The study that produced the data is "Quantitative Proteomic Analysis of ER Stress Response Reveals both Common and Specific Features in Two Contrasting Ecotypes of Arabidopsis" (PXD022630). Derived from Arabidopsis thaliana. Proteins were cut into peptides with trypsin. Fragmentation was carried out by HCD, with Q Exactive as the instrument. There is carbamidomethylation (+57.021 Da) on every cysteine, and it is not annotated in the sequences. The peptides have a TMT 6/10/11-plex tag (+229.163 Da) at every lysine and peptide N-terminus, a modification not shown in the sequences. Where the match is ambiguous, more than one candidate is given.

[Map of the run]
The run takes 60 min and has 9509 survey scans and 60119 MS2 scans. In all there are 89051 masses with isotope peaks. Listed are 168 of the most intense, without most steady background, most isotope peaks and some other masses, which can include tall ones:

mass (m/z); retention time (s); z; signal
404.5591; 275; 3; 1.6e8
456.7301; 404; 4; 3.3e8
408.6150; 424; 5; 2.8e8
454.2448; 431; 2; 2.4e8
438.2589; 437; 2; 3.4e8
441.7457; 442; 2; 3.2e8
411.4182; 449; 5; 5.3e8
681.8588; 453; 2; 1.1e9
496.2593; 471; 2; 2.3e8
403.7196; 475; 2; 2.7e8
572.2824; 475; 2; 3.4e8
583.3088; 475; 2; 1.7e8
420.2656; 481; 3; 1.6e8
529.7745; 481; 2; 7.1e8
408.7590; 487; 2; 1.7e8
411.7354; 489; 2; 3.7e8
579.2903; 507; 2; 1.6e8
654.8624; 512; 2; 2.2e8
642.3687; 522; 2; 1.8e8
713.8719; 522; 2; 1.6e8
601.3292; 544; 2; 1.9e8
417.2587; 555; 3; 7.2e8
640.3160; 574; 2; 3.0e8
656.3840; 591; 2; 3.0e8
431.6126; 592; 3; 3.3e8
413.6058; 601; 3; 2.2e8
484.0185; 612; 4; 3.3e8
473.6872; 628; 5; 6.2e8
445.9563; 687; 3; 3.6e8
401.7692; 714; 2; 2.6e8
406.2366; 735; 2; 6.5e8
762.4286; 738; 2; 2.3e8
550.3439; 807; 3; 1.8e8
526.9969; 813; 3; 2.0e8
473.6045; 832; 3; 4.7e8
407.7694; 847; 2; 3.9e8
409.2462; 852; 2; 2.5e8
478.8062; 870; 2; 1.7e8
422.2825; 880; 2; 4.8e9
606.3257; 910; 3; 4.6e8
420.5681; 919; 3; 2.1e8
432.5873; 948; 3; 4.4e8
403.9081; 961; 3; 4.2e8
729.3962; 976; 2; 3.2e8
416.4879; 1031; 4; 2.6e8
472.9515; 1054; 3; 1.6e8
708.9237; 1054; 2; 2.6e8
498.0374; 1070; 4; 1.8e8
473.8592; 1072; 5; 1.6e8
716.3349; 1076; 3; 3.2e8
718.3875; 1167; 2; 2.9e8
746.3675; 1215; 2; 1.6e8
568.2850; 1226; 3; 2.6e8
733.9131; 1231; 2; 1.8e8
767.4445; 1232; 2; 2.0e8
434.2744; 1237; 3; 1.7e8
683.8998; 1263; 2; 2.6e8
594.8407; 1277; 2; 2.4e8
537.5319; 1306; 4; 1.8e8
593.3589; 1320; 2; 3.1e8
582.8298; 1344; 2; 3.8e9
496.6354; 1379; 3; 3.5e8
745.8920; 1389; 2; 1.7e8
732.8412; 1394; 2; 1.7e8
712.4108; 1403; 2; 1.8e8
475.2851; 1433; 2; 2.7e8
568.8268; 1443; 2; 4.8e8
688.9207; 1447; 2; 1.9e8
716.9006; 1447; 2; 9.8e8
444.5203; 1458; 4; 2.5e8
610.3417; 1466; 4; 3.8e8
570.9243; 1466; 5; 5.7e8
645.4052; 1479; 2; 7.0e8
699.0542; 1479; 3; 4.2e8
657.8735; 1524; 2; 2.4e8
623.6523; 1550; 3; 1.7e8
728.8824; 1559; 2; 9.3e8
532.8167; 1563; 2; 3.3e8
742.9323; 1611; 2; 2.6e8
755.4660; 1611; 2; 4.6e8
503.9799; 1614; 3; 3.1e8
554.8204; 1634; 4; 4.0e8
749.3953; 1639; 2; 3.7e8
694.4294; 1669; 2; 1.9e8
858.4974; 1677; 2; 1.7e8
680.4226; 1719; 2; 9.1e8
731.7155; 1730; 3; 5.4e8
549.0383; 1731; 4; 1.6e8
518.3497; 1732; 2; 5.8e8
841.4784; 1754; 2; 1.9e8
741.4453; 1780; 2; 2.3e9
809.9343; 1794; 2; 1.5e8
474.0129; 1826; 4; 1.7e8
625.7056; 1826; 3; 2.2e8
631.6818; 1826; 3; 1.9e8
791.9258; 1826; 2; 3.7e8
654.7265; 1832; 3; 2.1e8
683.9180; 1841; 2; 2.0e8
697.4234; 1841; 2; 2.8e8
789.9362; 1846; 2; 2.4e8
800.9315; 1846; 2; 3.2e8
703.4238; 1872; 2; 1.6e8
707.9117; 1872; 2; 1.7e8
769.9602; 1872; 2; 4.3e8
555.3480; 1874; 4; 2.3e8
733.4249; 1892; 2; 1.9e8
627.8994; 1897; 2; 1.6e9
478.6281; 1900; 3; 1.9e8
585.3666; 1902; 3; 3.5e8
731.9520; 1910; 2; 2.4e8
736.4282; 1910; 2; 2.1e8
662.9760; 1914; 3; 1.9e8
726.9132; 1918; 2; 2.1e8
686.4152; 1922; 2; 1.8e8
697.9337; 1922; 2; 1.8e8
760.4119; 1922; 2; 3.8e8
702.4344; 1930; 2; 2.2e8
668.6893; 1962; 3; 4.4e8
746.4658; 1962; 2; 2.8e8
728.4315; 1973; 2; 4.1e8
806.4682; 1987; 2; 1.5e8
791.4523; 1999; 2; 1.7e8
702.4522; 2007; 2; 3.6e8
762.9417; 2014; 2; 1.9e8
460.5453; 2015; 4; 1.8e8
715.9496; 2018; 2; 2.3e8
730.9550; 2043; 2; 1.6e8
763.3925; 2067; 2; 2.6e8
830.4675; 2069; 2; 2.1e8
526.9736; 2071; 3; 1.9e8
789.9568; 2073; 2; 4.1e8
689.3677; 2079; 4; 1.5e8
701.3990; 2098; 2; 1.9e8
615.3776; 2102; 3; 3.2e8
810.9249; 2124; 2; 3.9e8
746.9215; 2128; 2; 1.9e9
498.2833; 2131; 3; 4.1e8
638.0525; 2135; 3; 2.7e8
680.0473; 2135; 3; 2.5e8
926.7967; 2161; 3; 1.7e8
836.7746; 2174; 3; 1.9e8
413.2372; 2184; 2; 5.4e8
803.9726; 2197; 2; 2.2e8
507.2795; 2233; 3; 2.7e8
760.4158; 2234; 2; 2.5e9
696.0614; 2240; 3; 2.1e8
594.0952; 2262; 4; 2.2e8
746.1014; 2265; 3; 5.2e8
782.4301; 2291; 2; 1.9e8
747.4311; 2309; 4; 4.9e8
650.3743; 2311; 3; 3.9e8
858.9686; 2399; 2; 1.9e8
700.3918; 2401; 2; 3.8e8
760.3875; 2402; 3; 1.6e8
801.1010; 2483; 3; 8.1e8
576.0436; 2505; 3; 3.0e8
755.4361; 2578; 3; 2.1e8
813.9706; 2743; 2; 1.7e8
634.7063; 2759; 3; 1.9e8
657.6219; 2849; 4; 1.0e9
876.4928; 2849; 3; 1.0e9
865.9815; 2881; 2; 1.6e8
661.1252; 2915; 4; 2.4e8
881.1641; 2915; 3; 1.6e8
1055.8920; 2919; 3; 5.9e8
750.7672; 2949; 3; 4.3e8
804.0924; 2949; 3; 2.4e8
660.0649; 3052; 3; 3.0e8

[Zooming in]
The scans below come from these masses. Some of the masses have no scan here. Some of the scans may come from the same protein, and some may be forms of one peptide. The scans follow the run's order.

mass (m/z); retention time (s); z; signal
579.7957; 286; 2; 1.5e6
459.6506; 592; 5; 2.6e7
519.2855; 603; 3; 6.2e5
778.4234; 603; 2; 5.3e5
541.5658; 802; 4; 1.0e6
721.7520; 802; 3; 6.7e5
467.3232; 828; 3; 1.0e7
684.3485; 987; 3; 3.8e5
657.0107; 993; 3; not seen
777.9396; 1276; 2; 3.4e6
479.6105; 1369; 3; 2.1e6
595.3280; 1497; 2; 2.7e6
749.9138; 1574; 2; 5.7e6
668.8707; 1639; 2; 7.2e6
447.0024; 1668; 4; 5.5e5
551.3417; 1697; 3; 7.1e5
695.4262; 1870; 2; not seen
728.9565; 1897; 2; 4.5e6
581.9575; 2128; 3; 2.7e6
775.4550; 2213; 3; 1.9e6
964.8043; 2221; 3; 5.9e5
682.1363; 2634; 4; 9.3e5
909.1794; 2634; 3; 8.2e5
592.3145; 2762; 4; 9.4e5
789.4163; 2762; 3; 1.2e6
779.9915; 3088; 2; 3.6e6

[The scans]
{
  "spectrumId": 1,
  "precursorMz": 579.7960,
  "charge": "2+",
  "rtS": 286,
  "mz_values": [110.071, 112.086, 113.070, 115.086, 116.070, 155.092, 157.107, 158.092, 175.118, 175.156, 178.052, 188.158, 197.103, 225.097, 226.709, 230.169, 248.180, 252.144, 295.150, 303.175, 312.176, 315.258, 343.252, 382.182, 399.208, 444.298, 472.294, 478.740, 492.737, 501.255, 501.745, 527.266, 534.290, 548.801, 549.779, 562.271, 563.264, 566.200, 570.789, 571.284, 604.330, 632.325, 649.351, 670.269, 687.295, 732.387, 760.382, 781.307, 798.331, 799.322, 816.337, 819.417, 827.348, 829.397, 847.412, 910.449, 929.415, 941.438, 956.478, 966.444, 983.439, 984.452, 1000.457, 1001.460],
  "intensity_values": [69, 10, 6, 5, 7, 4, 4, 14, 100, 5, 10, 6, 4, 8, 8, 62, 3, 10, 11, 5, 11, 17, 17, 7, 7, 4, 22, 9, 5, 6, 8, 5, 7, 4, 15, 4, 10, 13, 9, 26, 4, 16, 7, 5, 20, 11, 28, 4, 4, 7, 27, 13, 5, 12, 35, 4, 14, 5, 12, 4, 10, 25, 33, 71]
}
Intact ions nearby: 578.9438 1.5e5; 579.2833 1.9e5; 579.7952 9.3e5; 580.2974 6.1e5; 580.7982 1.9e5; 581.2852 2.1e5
Candidate: IECQSHR (very strong, 99%)
From: Proteasome subunit alpha type-7-B (PAD2, O24616) (or a close relative)
Assigned peaks:
175.12: y1
312.18: y2
399.21: y3
527.27: y4
687.30: y5
816.34: y6
343.25: b1
472.29: b2
632.33: b3
760.38: b4
847.41: b5
492.74: b6²⁺
157.11: y1-H2O
158.09: y1-NH3
295.15: y2-NH3
382.18: y3-NH3
670.27: y5-NH3
798.33: y6-H2O
829.40: b5-H2O
315.26: a1
444.30: a2
604.33: a3
732.39: a4
819.42: a5
570.79: precursor-H2O²⁺
571.28: precursor-NH3²⁺
197.10: int SH-CO
225.10: int SH
110.07: imm(H)
112.09: imm(R-NH3)
230.17: tag ion

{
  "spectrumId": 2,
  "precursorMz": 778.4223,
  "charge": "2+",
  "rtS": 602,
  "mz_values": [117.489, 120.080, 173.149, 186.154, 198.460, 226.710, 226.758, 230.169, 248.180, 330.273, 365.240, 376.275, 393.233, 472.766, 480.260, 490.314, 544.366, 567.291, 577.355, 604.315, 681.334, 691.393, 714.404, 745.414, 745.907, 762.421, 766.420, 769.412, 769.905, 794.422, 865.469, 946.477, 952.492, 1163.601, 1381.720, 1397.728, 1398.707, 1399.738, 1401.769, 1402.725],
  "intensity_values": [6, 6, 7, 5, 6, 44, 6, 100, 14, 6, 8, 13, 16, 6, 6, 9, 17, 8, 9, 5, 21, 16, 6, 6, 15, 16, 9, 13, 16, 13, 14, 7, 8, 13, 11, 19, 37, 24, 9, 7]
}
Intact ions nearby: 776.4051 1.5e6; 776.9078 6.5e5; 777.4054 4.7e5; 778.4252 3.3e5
Candidate: YSSNLASNNK (very strong, 99%)
From: Novel plant SNARE 11 (NPSN11, Q944A9)
Assigned peaks:
376.28: y1
490.31: y2
691.39: y4
762.42: y5
1163.60: y9
393.23: b1
480.26: b2
567.29: b3
681.33: b4
794.42: b5
865.47: b6
952.49: b7
745.41: y5-NH3
365.24: a1
766.42: a5
769.41: precursor-H2O²⁺
769.91: precursor-NH3²⁺
230.17: tag ion

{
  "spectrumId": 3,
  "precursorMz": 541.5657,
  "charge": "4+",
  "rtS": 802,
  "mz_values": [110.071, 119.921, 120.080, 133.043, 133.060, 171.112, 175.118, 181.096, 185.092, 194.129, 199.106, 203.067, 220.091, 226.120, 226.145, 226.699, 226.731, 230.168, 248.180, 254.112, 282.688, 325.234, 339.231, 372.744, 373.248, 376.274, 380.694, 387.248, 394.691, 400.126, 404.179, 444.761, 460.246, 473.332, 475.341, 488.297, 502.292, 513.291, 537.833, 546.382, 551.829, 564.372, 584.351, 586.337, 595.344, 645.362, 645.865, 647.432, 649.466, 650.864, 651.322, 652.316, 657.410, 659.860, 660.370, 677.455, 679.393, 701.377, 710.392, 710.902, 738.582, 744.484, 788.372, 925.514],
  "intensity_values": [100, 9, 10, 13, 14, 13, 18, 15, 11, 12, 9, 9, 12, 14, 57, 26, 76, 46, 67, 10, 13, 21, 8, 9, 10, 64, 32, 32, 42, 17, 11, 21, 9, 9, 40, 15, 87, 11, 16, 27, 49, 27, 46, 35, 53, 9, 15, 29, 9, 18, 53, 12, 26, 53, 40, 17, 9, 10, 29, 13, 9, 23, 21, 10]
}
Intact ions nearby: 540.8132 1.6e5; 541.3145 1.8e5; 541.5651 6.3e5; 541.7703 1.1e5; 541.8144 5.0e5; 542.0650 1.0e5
Candidate: KADTEVSETPTAVK (very strong, 99%)
From: Eukaryotic translation initiation factor 4B2 (EIF4B2, Q9SAD7)
Assigned peaks:
376.27: y1
475.34: y2
546.38: y3
647.43: y4
744.48: y5
372.74: y5²⁺
645.36: y10²⁺
387.25: b3²⁺
502.29: b5²⁺
551.83: b6²⁺
595.34: b7²⁺
659.86: b8²⁺
710.39: b9²⁺
586.34: b7-H2O²⁺
650.86: b8-H2O²⁺
701.38: b9-H2O²⁺
230.17: tag ion
660.37: b8²⁺ isotope
710.90: b9²⁺ isotope

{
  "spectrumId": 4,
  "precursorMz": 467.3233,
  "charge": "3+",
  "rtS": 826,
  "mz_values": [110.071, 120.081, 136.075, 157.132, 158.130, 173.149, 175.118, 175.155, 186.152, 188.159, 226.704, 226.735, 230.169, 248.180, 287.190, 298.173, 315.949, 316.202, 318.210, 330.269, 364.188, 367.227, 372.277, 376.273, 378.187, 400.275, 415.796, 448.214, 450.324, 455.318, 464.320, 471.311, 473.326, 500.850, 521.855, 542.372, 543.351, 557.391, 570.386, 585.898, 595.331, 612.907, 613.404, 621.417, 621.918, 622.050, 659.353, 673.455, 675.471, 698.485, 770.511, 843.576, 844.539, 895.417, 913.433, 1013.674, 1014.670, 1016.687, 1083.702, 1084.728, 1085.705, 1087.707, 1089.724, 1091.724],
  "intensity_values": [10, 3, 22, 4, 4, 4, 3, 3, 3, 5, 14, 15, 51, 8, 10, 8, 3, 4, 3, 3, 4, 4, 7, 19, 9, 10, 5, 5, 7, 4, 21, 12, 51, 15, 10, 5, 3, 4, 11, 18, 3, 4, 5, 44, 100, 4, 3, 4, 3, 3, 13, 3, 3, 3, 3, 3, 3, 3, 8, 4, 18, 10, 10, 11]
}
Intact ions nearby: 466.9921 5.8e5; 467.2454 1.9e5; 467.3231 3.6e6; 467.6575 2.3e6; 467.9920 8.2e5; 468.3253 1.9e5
Candidate: GIAVKPK (strong, 95%)
From: Prolyl 4-hydroxylase 2 (P4H2, F4JAU3)
Assigned peaks:
376.27: y1
473.33: y2
415.80: y3²⁺
500.85: y5²⁺
557.39: y6²⁺
287.19: b1
400.28: b2
471.31: b3
570.39: b4
464.32: b5²⁺
455.32: b5-H2O²⁺
372.28: a2
230.17: tag ion

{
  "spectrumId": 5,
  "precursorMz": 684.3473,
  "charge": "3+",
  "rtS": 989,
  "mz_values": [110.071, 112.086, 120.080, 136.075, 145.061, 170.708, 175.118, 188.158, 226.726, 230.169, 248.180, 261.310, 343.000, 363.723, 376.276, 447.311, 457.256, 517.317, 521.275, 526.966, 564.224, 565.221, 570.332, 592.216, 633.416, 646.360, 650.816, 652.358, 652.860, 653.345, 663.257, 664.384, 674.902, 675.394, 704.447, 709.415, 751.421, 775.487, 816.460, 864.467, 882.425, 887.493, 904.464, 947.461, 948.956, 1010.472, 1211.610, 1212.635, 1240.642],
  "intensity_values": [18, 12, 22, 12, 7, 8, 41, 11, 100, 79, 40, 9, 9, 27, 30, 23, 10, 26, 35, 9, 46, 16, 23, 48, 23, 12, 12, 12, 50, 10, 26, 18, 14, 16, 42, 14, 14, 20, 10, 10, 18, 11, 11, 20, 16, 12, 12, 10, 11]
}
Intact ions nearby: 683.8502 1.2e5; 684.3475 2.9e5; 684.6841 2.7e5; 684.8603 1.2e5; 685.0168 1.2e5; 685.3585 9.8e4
Candidate: SSLFSSGDEADRPANIR (very strong, 99%)
From: Flavonol 3-O-glucosyltransferase (UGT78D2, Q9LFJ8)
Assigned peaks:
175.12: y1
570.33: y5
363.72: y6²⁺
521.28: y9²⁺
650.82: y12²⁺
517.32: b3
664.38: b4
751.42: b5
882.43: b15²⁺
709.42: y6-NH3
112.09: imm(R-NH3)
120.08: imm(F)
230.17: tag ion

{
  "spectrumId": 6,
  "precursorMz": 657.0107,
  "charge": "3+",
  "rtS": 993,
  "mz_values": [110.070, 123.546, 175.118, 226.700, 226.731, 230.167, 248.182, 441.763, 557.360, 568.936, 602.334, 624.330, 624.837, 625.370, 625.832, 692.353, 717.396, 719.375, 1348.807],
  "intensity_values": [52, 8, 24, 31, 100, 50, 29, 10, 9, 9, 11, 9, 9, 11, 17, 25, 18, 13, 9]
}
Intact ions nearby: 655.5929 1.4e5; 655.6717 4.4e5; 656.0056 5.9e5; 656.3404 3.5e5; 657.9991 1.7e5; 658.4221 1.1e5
Candidate: none found

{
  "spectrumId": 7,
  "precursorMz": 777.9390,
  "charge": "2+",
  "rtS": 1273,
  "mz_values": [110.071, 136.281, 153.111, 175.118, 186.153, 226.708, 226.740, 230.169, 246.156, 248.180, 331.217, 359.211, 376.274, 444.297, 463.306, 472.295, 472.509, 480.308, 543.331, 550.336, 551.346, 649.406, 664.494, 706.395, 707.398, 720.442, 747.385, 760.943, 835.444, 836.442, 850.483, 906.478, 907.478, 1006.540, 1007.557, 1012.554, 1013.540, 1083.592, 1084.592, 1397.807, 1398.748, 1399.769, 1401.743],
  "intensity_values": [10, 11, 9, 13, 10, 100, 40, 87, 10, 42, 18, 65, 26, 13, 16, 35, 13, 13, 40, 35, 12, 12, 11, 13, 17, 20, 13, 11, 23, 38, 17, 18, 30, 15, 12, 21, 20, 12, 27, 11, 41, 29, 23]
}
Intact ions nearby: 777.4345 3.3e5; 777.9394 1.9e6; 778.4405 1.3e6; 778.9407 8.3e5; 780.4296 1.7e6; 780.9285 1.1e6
Candidate: ELAYEAVSSK (very strong, 99%)
From: Flavonol 3-O-glucosyltransferase (UGT78D2, Q9LFJ8)
Assigned peaks:
376.27: y1
463.31: y2
550.34: y3
649.41: y4
720.44: y5
1012.55: y7
1083.59: y8
359.21: b1
472.30: b2
543.33: b3
706.40: b4
835.44: b5
906.48: b6
331.22: a1
444.30: a2
230.17: tag ion
551.35: y3 isotope

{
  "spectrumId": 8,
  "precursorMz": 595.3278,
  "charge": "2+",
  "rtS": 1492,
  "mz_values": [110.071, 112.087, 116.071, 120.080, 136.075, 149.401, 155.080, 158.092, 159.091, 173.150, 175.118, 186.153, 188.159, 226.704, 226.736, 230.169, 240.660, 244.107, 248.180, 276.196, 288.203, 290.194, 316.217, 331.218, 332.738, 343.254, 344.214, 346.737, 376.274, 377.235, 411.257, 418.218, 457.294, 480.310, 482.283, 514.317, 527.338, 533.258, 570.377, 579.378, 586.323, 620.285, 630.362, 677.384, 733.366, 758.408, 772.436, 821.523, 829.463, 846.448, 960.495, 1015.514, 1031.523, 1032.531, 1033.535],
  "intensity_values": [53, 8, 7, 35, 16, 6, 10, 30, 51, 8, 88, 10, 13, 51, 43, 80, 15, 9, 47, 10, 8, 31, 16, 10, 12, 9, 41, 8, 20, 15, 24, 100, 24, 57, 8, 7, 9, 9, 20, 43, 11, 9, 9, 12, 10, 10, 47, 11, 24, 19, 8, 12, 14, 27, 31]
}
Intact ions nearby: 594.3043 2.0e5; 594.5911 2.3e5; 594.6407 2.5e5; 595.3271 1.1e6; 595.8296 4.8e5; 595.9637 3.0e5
Candidate: NLLSDGWR (very strong, 99%)
From: Insulin-degrading enzyme-like 1, peroxisomal (PXM16, O22941)
Assigned peaks:
175.12: y1
418.22: y3
533.26: y4
620.29: y5
733.37: y6
846.45: y7
344.21: b1
457.29: b2
570.38: b3
772.44: b5
829.46: b6
1015.51: b7
158.09: y1-NH3
316.22: a1
586.32: precursor-H2O²⁺
112.09: imm(R-NH3)
159.09: imm(W)
230.17: tag ion

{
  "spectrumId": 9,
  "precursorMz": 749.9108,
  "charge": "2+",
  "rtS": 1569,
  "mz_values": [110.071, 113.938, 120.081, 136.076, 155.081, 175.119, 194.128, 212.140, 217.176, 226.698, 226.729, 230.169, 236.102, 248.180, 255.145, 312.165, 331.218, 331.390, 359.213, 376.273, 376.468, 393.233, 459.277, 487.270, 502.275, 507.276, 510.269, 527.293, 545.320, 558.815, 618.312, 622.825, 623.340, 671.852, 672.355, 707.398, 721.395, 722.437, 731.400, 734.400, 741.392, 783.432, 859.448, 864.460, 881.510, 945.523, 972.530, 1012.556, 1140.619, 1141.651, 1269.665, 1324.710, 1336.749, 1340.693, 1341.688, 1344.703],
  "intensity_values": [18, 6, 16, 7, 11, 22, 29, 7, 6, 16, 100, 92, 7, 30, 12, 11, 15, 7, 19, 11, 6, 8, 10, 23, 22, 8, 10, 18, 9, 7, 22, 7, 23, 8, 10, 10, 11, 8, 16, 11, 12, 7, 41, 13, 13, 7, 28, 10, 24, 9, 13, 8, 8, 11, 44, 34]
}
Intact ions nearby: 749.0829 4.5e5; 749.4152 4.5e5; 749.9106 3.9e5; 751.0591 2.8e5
Candidate: EQMLQLPTGPR (very strong, 99%)
From: Eukaryotic translation initiation factor 4B2 (EIF4B2, Q9SAD7)
Assigned peaks:
175.12: y1
527.29: y5
881.51: y8
1012.56: y9
1140.62: y10
359.21: b1
487.27: b2
618.31: b3
731.40: b4
859.45: b5
972.53: b6
1324.71: b10
255.15: y2-NH3
312.17: y3-NH3
510.27: y5-NH3
331.22: a1
459.28: a2
741.39: precursor-NH3²⁺
230.17: tag ion

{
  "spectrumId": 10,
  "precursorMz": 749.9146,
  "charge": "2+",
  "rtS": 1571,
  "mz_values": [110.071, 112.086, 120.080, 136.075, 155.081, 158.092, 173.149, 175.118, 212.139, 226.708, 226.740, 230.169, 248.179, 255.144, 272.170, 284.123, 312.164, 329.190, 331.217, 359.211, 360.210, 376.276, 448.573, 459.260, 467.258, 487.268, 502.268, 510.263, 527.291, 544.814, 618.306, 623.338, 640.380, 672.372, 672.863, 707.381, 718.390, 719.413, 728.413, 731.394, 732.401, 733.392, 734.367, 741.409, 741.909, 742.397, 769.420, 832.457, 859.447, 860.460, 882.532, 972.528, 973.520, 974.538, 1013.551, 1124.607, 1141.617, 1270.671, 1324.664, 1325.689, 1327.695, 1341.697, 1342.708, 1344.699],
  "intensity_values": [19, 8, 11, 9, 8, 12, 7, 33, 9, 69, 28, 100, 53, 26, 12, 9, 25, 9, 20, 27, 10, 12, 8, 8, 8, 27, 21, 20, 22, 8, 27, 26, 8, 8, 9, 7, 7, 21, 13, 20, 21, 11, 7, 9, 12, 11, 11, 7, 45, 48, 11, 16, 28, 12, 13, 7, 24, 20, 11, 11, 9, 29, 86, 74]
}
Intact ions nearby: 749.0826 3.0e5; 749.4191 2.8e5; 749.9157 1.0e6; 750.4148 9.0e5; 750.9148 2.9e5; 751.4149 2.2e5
The same precursor as scan 9 and at about the same time. Recurring here: that scan's b1, b2, b3, b4, b5, b6, y1 and y5.
Candidate: EQMLQLPTGPR (very strong, 99%)
From: Eukaryotic translation initiation factor 4B2 (EIF4B2, Q9SAD7)
Assigned peaks:
175.12: y1
272.17: y2
329.19: y3
527.29: y5
640.38: y6
359.21: b1
487.27: b2
618.31: b3
731.39: b4
859.45: b5
972.53: b6
158.09: y1-NH3
255.14: y2-NH3
312.16: y3-NH3
510.26: y5-NH3
623.34: y6-NH3
331.22: a1
741.41: precursor-NH3²⁺
112.09: imm(R-NH3)
230.17: tag ion
360.21: b1 isotope
741.91: precursor-NH3²⁺ isotope
860.46: b5 isotope

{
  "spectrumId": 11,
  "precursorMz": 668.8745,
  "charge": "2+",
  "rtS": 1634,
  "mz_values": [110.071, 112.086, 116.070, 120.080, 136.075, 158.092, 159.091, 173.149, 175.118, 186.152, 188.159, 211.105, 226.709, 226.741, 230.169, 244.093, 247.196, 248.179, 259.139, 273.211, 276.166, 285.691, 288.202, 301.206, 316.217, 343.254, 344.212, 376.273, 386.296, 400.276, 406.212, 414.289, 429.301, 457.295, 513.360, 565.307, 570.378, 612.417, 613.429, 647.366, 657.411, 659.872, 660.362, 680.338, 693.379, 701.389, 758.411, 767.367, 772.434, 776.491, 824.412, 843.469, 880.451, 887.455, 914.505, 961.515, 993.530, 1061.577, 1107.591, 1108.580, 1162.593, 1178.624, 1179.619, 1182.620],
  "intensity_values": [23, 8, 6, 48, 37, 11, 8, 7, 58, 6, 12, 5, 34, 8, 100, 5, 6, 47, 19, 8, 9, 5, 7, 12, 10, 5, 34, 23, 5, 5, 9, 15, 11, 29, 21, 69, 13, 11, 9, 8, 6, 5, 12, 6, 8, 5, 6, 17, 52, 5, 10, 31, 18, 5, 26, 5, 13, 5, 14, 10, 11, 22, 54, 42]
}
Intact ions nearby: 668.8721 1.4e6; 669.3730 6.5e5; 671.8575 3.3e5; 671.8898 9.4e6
Candidate: NLLSDAAFTR (very strong, 99%)
From: Protein REDUCED CHLOROPLAST COVERAGE 1 (REC1, F4HS99)
Assigned peaks:
175.12: y1
276.17: y2
565.31: y5
680.34: y6
767.37: y7
880.45: y8
993.53: y9
344.21: b1
457.30: b2
570.38: b3
657.41: b4
772.43: b5
843.47: b6
914.51: b7
1061.58: b8
158.09: y1-NH3
259.14: y2-NH3
406.21: y3-NH3
316.22: a1
429.30: a2
659.87: precursor-H2O²⁺
660.36: precursor-NH3²⁺
112.09: imm(R-NH3)
120.08: imm(F)
230.17: tag ion

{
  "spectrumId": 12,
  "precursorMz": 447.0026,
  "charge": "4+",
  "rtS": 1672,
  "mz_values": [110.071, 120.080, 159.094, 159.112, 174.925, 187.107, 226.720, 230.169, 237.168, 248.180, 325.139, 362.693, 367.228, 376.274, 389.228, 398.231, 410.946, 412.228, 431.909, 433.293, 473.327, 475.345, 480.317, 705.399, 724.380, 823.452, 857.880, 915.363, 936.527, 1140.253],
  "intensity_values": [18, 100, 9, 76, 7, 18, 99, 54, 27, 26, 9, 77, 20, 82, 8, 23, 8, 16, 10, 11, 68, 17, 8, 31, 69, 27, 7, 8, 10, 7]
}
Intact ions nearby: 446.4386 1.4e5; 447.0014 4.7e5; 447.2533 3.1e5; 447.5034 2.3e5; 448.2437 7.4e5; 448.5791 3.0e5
Candidate: HIEDVLFNDPK (very strong, 99%)
From: Insulin-degrading enzyme-like 1, peroxisomal (PXM16, O22941)
Assigned peaks:
376.27: y1
473.33: y2
237.17: y2²⁺
367.23: b1
480.32: b2
724.38: b4
362.69: b4²⁺
823.45: b5
412.23: b5²⁺
936.53: b6
110.07: imm(H)
120.08: imm(F)
230.17: tag ion

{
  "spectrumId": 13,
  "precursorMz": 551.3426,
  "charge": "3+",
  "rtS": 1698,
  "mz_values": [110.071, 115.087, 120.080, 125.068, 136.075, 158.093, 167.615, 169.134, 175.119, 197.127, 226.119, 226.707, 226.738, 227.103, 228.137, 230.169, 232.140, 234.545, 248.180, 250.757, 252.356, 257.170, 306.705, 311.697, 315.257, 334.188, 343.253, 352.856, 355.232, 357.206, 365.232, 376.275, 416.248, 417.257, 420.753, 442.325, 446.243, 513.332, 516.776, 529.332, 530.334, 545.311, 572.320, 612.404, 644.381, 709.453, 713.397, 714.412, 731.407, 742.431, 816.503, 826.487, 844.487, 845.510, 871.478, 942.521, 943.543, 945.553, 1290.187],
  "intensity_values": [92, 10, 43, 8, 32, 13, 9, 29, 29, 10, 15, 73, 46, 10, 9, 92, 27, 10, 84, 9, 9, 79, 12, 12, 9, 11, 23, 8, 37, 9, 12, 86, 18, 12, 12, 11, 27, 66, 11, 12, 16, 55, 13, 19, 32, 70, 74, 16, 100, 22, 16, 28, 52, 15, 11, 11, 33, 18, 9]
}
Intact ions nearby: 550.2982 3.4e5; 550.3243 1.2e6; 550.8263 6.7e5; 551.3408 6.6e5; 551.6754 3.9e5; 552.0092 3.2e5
Candidate: TDVVSLVPVHK (very strong, 99%)
From: Protein REDUCED CHLOROPLAST COVERAGE 1 (REC1, F4HS99)
Assigned peaks:
376.28: y1
513.33: y2
257.17: y2²⁺
612.40: y3
306.71: y3²⁺
709.45: y4
355.23: y4²⁺
446.24: b2
545.31: b3
644.38: b4
731.41: b5
844.49: b6
713.40: b5-H2O
826.49: b6-H2O
816.50: a6
169.13: int VP-CO
197.13: int VP
334.19: int PVH
110.07: imm(H)
230.17: tag ion
714.41: b5-H2O isotope

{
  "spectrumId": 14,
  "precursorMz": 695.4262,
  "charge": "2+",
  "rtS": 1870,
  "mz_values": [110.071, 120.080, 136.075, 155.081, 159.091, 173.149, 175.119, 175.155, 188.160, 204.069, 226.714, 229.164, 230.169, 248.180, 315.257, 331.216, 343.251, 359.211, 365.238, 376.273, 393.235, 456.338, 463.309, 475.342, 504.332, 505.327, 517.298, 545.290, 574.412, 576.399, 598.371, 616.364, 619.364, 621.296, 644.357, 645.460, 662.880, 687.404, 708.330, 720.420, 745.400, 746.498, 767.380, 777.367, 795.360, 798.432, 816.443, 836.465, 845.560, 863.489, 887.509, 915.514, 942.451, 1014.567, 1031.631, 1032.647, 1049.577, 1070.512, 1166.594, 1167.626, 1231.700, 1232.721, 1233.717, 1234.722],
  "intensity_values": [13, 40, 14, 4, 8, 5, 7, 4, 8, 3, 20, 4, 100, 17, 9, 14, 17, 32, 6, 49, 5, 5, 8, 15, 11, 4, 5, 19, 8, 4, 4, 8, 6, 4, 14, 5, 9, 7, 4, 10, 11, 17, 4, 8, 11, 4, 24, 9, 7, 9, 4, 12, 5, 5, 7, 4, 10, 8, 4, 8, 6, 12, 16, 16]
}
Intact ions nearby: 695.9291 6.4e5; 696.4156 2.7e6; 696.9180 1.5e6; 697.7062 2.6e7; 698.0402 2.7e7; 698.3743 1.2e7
Candidate: EWVTAVVK (very strong, 99%)
From: NPL4-like protein 1 (At3g63000, Q9LYC2) (or a close relative)
Assigned peaks:
376.27: y1
475.34: y2
574.41: y3
645.46: y4
746.50: y5
845.56: y6
1031.63: y7
359.21: b1
545.29: b2
644.36: b3
745.40: b4
816.44: b5
915.51: b6
1014.57: b7
365.24: y5-NH3²⁺
798.43: b5-H2O
331.22: a1
517.30: a2
616.36: a3
887.51: a6
159.09: imm(W)
230.17: tag ion
1032.65: y7 isotope

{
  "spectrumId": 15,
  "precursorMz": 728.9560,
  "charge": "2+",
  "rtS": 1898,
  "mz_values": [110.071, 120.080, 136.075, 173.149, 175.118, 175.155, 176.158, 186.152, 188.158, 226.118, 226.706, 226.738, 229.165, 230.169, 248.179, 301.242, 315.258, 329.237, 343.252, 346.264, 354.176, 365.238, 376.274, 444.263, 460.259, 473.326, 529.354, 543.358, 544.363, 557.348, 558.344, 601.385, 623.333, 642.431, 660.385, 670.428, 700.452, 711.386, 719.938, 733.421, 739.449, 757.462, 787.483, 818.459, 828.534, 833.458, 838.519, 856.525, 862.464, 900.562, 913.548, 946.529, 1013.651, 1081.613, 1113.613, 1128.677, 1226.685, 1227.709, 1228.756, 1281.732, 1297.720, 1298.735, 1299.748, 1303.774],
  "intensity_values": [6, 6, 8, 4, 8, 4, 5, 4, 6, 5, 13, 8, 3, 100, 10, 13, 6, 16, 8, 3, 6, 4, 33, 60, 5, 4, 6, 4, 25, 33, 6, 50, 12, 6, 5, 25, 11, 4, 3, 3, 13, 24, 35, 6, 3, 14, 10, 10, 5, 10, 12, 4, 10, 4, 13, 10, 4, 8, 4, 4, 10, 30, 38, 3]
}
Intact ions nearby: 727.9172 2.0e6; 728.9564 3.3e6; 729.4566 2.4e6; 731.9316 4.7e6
Candidate: VDLISVGPAK (very strong, 99%)
From: HMA domain-containing protein (Q8LCK3)
Assigned peaks:
376.27: y1
544.36: y3
601.39: y4
700.45: y5
787.48: y6
900.56: y7
1013.65: y8
1128.68: y9
329.24: b1
444.26: b2
557.35: b3
670.43: b4
757.46: b5
856.53: b6
913.55: b7
739.45: b5-H2O
838.52: b6-H2O
301.24: a1
529.35: a3
642.43: a4
828.53: a6
226.12: int GPA
230.17: tag ion
558.34: b3 isotope

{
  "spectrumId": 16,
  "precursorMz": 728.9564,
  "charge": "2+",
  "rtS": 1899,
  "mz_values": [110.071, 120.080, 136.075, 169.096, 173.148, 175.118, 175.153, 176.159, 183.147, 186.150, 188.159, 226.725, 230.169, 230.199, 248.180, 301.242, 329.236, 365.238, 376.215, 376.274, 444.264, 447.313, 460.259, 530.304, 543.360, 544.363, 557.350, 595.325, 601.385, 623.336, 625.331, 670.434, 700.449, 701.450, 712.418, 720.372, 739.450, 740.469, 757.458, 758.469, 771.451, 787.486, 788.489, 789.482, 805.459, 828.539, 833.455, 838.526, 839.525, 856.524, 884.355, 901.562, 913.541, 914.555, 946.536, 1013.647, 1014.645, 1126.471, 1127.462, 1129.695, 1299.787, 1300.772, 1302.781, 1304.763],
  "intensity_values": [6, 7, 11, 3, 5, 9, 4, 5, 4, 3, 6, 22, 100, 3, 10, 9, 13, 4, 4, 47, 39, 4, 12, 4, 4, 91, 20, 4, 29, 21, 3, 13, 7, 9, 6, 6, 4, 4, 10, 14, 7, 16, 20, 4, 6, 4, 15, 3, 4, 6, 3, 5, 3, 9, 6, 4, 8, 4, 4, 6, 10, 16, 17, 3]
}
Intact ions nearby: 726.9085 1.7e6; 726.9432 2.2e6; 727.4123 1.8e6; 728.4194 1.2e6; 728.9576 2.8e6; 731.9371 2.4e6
Same precursor as scan 15 and at about the same time. Shared peaks include scan 15's b6, b7, y1, y3, y4, y5, y6 and y8.
Candidate: VDLISVGPAK (very strong, 99%)
From: HMA domain-containing protein (Q8LCK3)
Assigned peaks:
376.27: y1
447.31: y2
544.36: y3
601.39: y4
700.45: y5
787.49: y6
1013.65: y8
329.24: b1
444.26: b2
557.35: b3
670.43: b4
757.46: b5
856.52: b6
913.54: b7
739.45: b5-H2O
838.53: b6-H2O
301.24: a1
828.54: a6
169.10: int PA
230.17: tag ion

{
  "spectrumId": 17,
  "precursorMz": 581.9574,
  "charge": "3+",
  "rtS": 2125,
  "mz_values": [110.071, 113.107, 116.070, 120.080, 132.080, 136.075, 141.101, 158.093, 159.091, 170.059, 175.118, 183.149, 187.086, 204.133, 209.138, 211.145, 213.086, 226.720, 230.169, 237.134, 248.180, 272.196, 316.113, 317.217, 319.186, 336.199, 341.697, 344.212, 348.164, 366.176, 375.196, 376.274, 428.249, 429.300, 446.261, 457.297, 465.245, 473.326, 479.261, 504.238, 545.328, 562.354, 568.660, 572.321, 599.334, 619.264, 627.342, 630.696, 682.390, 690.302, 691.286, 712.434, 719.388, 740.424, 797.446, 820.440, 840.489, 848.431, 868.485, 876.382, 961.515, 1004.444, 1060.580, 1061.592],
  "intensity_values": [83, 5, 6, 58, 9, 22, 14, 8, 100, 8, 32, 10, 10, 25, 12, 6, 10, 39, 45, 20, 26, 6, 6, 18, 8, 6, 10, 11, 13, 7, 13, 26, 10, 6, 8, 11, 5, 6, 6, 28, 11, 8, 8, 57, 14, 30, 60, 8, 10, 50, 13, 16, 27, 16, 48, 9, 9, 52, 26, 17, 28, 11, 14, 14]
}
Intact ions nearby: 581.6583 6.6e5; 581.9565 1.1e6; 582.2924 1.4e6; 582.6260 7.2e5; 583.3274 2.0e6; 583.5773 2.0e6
Candidate: PWGGIGAWADEAER (very strong, 99%)
From: Eukaryotic translation initiation factor 4B2 (EIF4B2, Q9SAD7)
Assigned peaks:
175.12: y1
375.20: y3
504.24: y4
619.26: y5
690.30: y6
876.38: y7
1004.44: y9
627.34: b4
740.42: b5
797.45: b6
868.49: b7
158.09: y1-NH3
712.43: a5
840.49: a7
316.11: int ADE
159.09: imm(W)
230.17: tag ion

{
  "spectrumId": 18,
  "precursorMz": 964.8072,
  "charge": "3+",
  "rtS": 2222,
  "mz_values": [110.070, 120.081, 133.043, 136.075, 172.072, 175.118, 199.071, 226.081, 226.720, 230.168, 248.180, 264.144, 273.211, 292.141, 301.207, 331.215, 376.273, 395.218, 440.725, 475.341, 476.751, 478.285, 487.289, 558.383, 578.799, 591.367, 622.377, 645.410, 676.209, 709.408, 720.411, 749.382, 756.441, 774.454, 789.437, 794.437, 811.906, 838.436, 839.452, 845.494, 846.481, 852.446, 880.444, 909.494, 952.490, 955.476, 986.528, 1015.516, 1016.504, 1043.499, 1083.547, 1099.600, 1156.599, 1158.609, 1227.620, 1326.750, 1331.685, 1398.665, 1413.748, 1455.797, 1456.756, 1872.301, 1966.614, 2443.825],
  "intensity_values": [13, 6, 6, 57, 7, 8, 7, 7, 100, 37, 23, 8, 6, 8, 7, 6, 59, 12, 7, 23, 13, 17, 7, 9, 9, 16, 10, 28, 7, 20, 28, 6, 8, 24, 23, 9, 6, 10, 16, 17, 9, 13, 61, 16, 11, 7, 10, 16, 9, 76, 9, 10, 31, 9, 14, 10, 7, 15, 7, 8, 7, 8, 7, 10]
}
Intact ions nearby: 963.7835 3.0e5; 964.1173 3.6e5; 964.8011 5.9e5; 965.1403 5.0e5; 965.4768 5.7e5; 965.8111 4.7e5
Candidate: TFIECYIAGNVENNEAESM[+15.9949]VK (very strong, 99%)
From: Insulin-degrading enzyme-like 1, peroxisomal (PXM16, O22941)
Assigned peaks:
376.27: y1
475.34: y2
622.38: y3
709.41: y4
838.44: y5
909.49: y6
331.22: b1
478.29: b2
591.37: b3
720.41: b4
880.44: b5
1043.50: b6
1156.60: b7
1227.62: b8
1398.67: b10
558.38: y3-CH4SO
645.41: y4-CH4SO
774.45: y5-CH4SO
845.49: y6-CH4SO
852.45: a5
1015.52: a6
172.07: int GN
120.08: imm(F)
133.04: imm(C(cam))
136.08: imm(Y)
230.17: tag ion
1016.50: a6 isotope

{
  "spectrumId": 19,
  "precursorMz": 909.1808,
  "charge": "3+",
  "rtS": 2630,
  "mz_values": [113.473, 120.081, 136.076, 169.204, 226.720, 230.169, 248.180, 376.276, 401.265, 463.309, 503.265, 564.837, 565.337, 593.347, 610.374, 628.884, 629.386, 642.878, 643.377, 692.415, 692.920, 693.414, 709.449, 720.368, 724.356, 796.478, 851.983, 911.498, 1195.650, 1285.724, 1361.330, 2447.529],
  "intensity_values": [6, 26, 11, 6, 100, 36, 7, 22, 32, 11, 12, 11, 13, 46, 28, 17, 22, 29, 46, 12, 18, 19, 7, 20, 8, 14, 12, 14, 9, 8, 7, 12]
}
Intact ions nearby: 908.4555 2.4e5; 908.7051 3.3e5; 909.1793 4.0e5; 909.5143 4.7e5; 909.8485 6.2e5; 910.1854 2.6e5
Candidate: VKDTPEGVVFGNLDSVFSK (very strong, 99%)
From: Flavonol 3-O-glucosyltransferase (UGT78D2, Q9LFJ8) (or a close relative)
Assigned peaks:
376.28: y1
463.31: y2
610.37: y3
709.45: y4
796.48: y5
911.50: y6
1195.65: y9
401.27: b3²⁺
564.84: b6²⁺
593.35: b7²⁺
642.88: b8²⁺
692.42: b9²⁺
120.08: imm(F)
230.17: tag ion
565.34: b6²⁺ isotope
692.92: b9²⁺ isotope
693.41: b9²⁺ 2nd isotope

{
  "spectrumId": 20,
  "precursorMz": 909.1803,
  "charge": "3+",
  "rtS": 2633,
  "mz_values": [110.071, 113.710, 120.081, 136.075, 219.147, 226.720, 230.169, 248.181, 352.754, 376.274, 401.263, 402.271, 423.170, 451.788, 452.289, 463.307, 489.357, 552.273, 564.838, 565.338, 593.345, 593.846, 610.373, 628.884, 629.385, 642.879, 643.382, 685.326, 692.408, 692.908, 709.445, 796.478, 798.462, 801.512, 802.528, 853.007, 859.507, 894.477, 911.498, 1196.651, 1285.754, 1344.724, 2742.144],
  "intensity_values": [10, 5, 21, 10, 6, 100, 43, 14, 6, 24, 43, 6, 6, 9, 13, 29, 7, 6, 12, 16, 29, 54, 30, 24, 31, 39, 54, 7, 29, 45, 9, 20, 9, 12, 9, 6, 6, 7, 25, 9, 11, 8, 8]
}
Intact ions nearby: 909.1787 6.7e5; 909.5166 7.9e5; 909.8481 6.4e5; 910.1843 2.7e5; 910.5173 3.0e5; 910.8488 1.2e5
Same precursor as scan 19 and at about the same time. The peaks in common include scan 19's b8²⁺, b9²⁺, y1, y2, y3, y4, y5 and y6.
Candidate: VKDTPEGVVFGNLDSVFSK (very strong, 99%)
From: Flavonol 3-O-glucosyltransferase (UGT78D2, Q9LFJ8) (or a close relative)
Assigned peaks:
376.27: y1
463.31: y2
610.37: y3
709.45: y4
796.48: y5
911.50: y6
801.51: b3
401.26: b3²⁺
451.79: b4²⁺
564.84: b6²⁺
593.35: b7²⁺
642.88: b8²⁺
692.41: b9²⁺
894.48: y6-NH3
120.08: imm(F)
230.17: tag ion
565.34: b6²⁺ isotope
643.38: b8²⁺ isotope
692.91: b9²⁺ isotope
802.53: b3 isotope

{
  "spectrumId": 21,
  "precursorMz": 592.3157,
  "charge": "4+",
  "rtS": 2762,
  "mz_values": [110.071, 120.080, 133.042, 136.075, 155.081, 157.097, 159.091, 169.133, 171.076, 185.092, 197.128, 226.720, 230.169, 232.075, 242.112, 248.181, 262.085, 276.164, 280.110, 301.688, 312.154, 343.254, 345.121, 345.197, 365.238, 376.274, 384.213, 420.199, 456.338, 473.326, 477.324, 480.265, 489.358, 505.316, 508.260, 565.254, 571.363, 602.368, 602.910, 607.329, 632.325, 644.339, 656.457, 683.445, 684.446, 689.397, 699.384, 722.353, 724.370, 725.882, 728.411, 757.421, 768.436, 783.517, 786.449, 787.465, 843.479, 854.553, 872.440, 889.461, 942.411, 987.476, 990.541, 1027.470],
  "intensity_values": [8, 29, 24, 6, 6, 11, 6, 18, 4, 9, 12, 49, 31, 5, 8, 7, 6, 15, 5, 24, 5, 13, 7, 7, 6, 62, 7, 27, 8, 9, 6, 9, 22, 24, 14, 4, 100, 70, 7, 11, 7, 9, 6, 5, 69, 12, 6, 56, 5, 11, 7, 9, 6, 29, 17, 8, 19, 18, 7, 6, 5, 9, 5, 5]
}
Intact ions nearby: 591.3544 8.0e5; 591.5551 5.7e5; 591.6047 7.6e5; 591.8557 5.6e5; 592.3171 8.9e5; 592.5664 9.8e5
Candidate: LLDIVACTTCFGPSPEK (very strong, 99%)
From: Protein REDUCED CHLOROPLAST COVERAGE 1 (REC1, F4HS99)
Assigned peaks:
376.27: y1
505.32: y2
602.37: y3
301.69: y3²⁺
689.40: y4
786.45: y5
843.48: y6
990.54: y7
343.25: b1
456.34: b2
571.36: b3
684.45: b4
783.52: b5
854.55: b6
768.44: y5-H2O
656.46: a4
155.08: int GP
157.10: int PS-CO
185.09: int PS
232.08: int AC
242.11: int GPS
262.09: int CT
120.08: imm(F)
133.04: imm(C(cam))
230.17: tag ion
787.47: y5 isotope

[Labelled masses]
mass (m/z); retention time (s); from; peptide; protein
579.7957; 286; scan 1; IECQSHR; PAD2 (or a close relative)
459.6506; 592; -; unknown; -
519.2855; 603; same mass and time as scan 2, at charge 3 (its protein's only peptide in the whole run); YSSNLASNNK; NPSN11 (rests on one peptide)
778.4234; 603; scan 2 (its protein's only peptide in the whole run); YSSNLASNNK; NPSN11 (rests on one peptide)
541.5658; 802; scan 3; KADTEVSETPTAVK; EIF4B2
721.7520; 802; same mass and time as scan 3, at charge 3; KADTEVSETPTAVK; EIF4B2
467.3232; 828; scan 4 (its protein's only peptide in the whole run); GIAVKPK; P4H2 (rests on one peptide)
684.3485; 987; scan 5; SSLFSSGDEADRPANIR; UGT78D2
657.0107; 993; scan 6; unknown; -
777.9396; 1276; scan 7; ELAYEAVSSK; UGT78D2
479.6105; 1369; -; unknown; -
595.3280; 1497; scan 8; NLLSDGWR; PXM16
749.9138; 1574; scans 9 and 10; EQMLQLPTGPR; EIF4B2
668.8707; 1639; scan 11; NLLSDAAFTR; REC1
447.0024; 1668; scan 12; HIEDVLFNDPK; PXM16
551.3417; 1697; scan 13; TDVVSLVPVHK; REC1
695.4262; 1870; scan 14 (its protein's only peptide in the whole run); EWVTAVVK; At3g63000 (or a close relative) (rests on one peptide)
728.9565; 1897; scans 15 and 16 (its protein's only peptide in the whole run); VDLISVGPAK; HMA domain-containing protein (Q8LCK3) (rests on one peptide)
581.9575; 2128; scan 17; PWGGIGAWADEAER; EIF4B2
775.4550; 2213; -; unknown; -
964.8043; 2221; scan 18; TFIECYIAGNVENNEAESM[+15.9949]VK; PXM16
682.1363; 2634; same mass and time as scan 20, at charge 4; VKDTPEGVVFGNLDSVFSK; UGT78D2 (or a close relative)
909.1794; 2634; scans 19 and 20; VKDTPEGVVFGNLDSVFSK; UGT78D2 (or a close relative)
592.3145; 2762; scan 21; LLDIVACTTCFGPSPEK; REC1
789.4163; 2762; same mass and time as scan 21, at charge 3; LLDIVACTTCFGPSPEK; REC1
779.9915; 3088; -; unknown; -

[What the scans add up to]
- Scans 3, 9, 10 and 17: 3 peptides of Eukaryotic translation initiation factor 4B2 (EIF4B2, Q9SAD7). These scans cover residues 4-17, 75-85 and 275-288 of its 549 residues.
- Scans 5, 7, 19 and 20: 3 peptides of Flavonol 3-O-glucosyltransferase (UGT78D2, Q9LFJ8). These scans cover residues 53-69, 188-206 and 433-442 of its 460 residues. 1 of the peptides could also come from a close relative.
- Scans 8, 12 and 18: 3 peptides of Insulin-degrading enzyme-like 1, peroxisomal (PXM16, O22941). These scans cover residues 154-161 and 683-714 of its 970 residues.
- Scans 11, 13 and 21: 3 peptides of Protein REDUCED CHLOROPLAST COVERAGE 1 (REC1, F4HS99). These scans cover residues 111-127, 648-657 and 853-863 of its 1797 residues.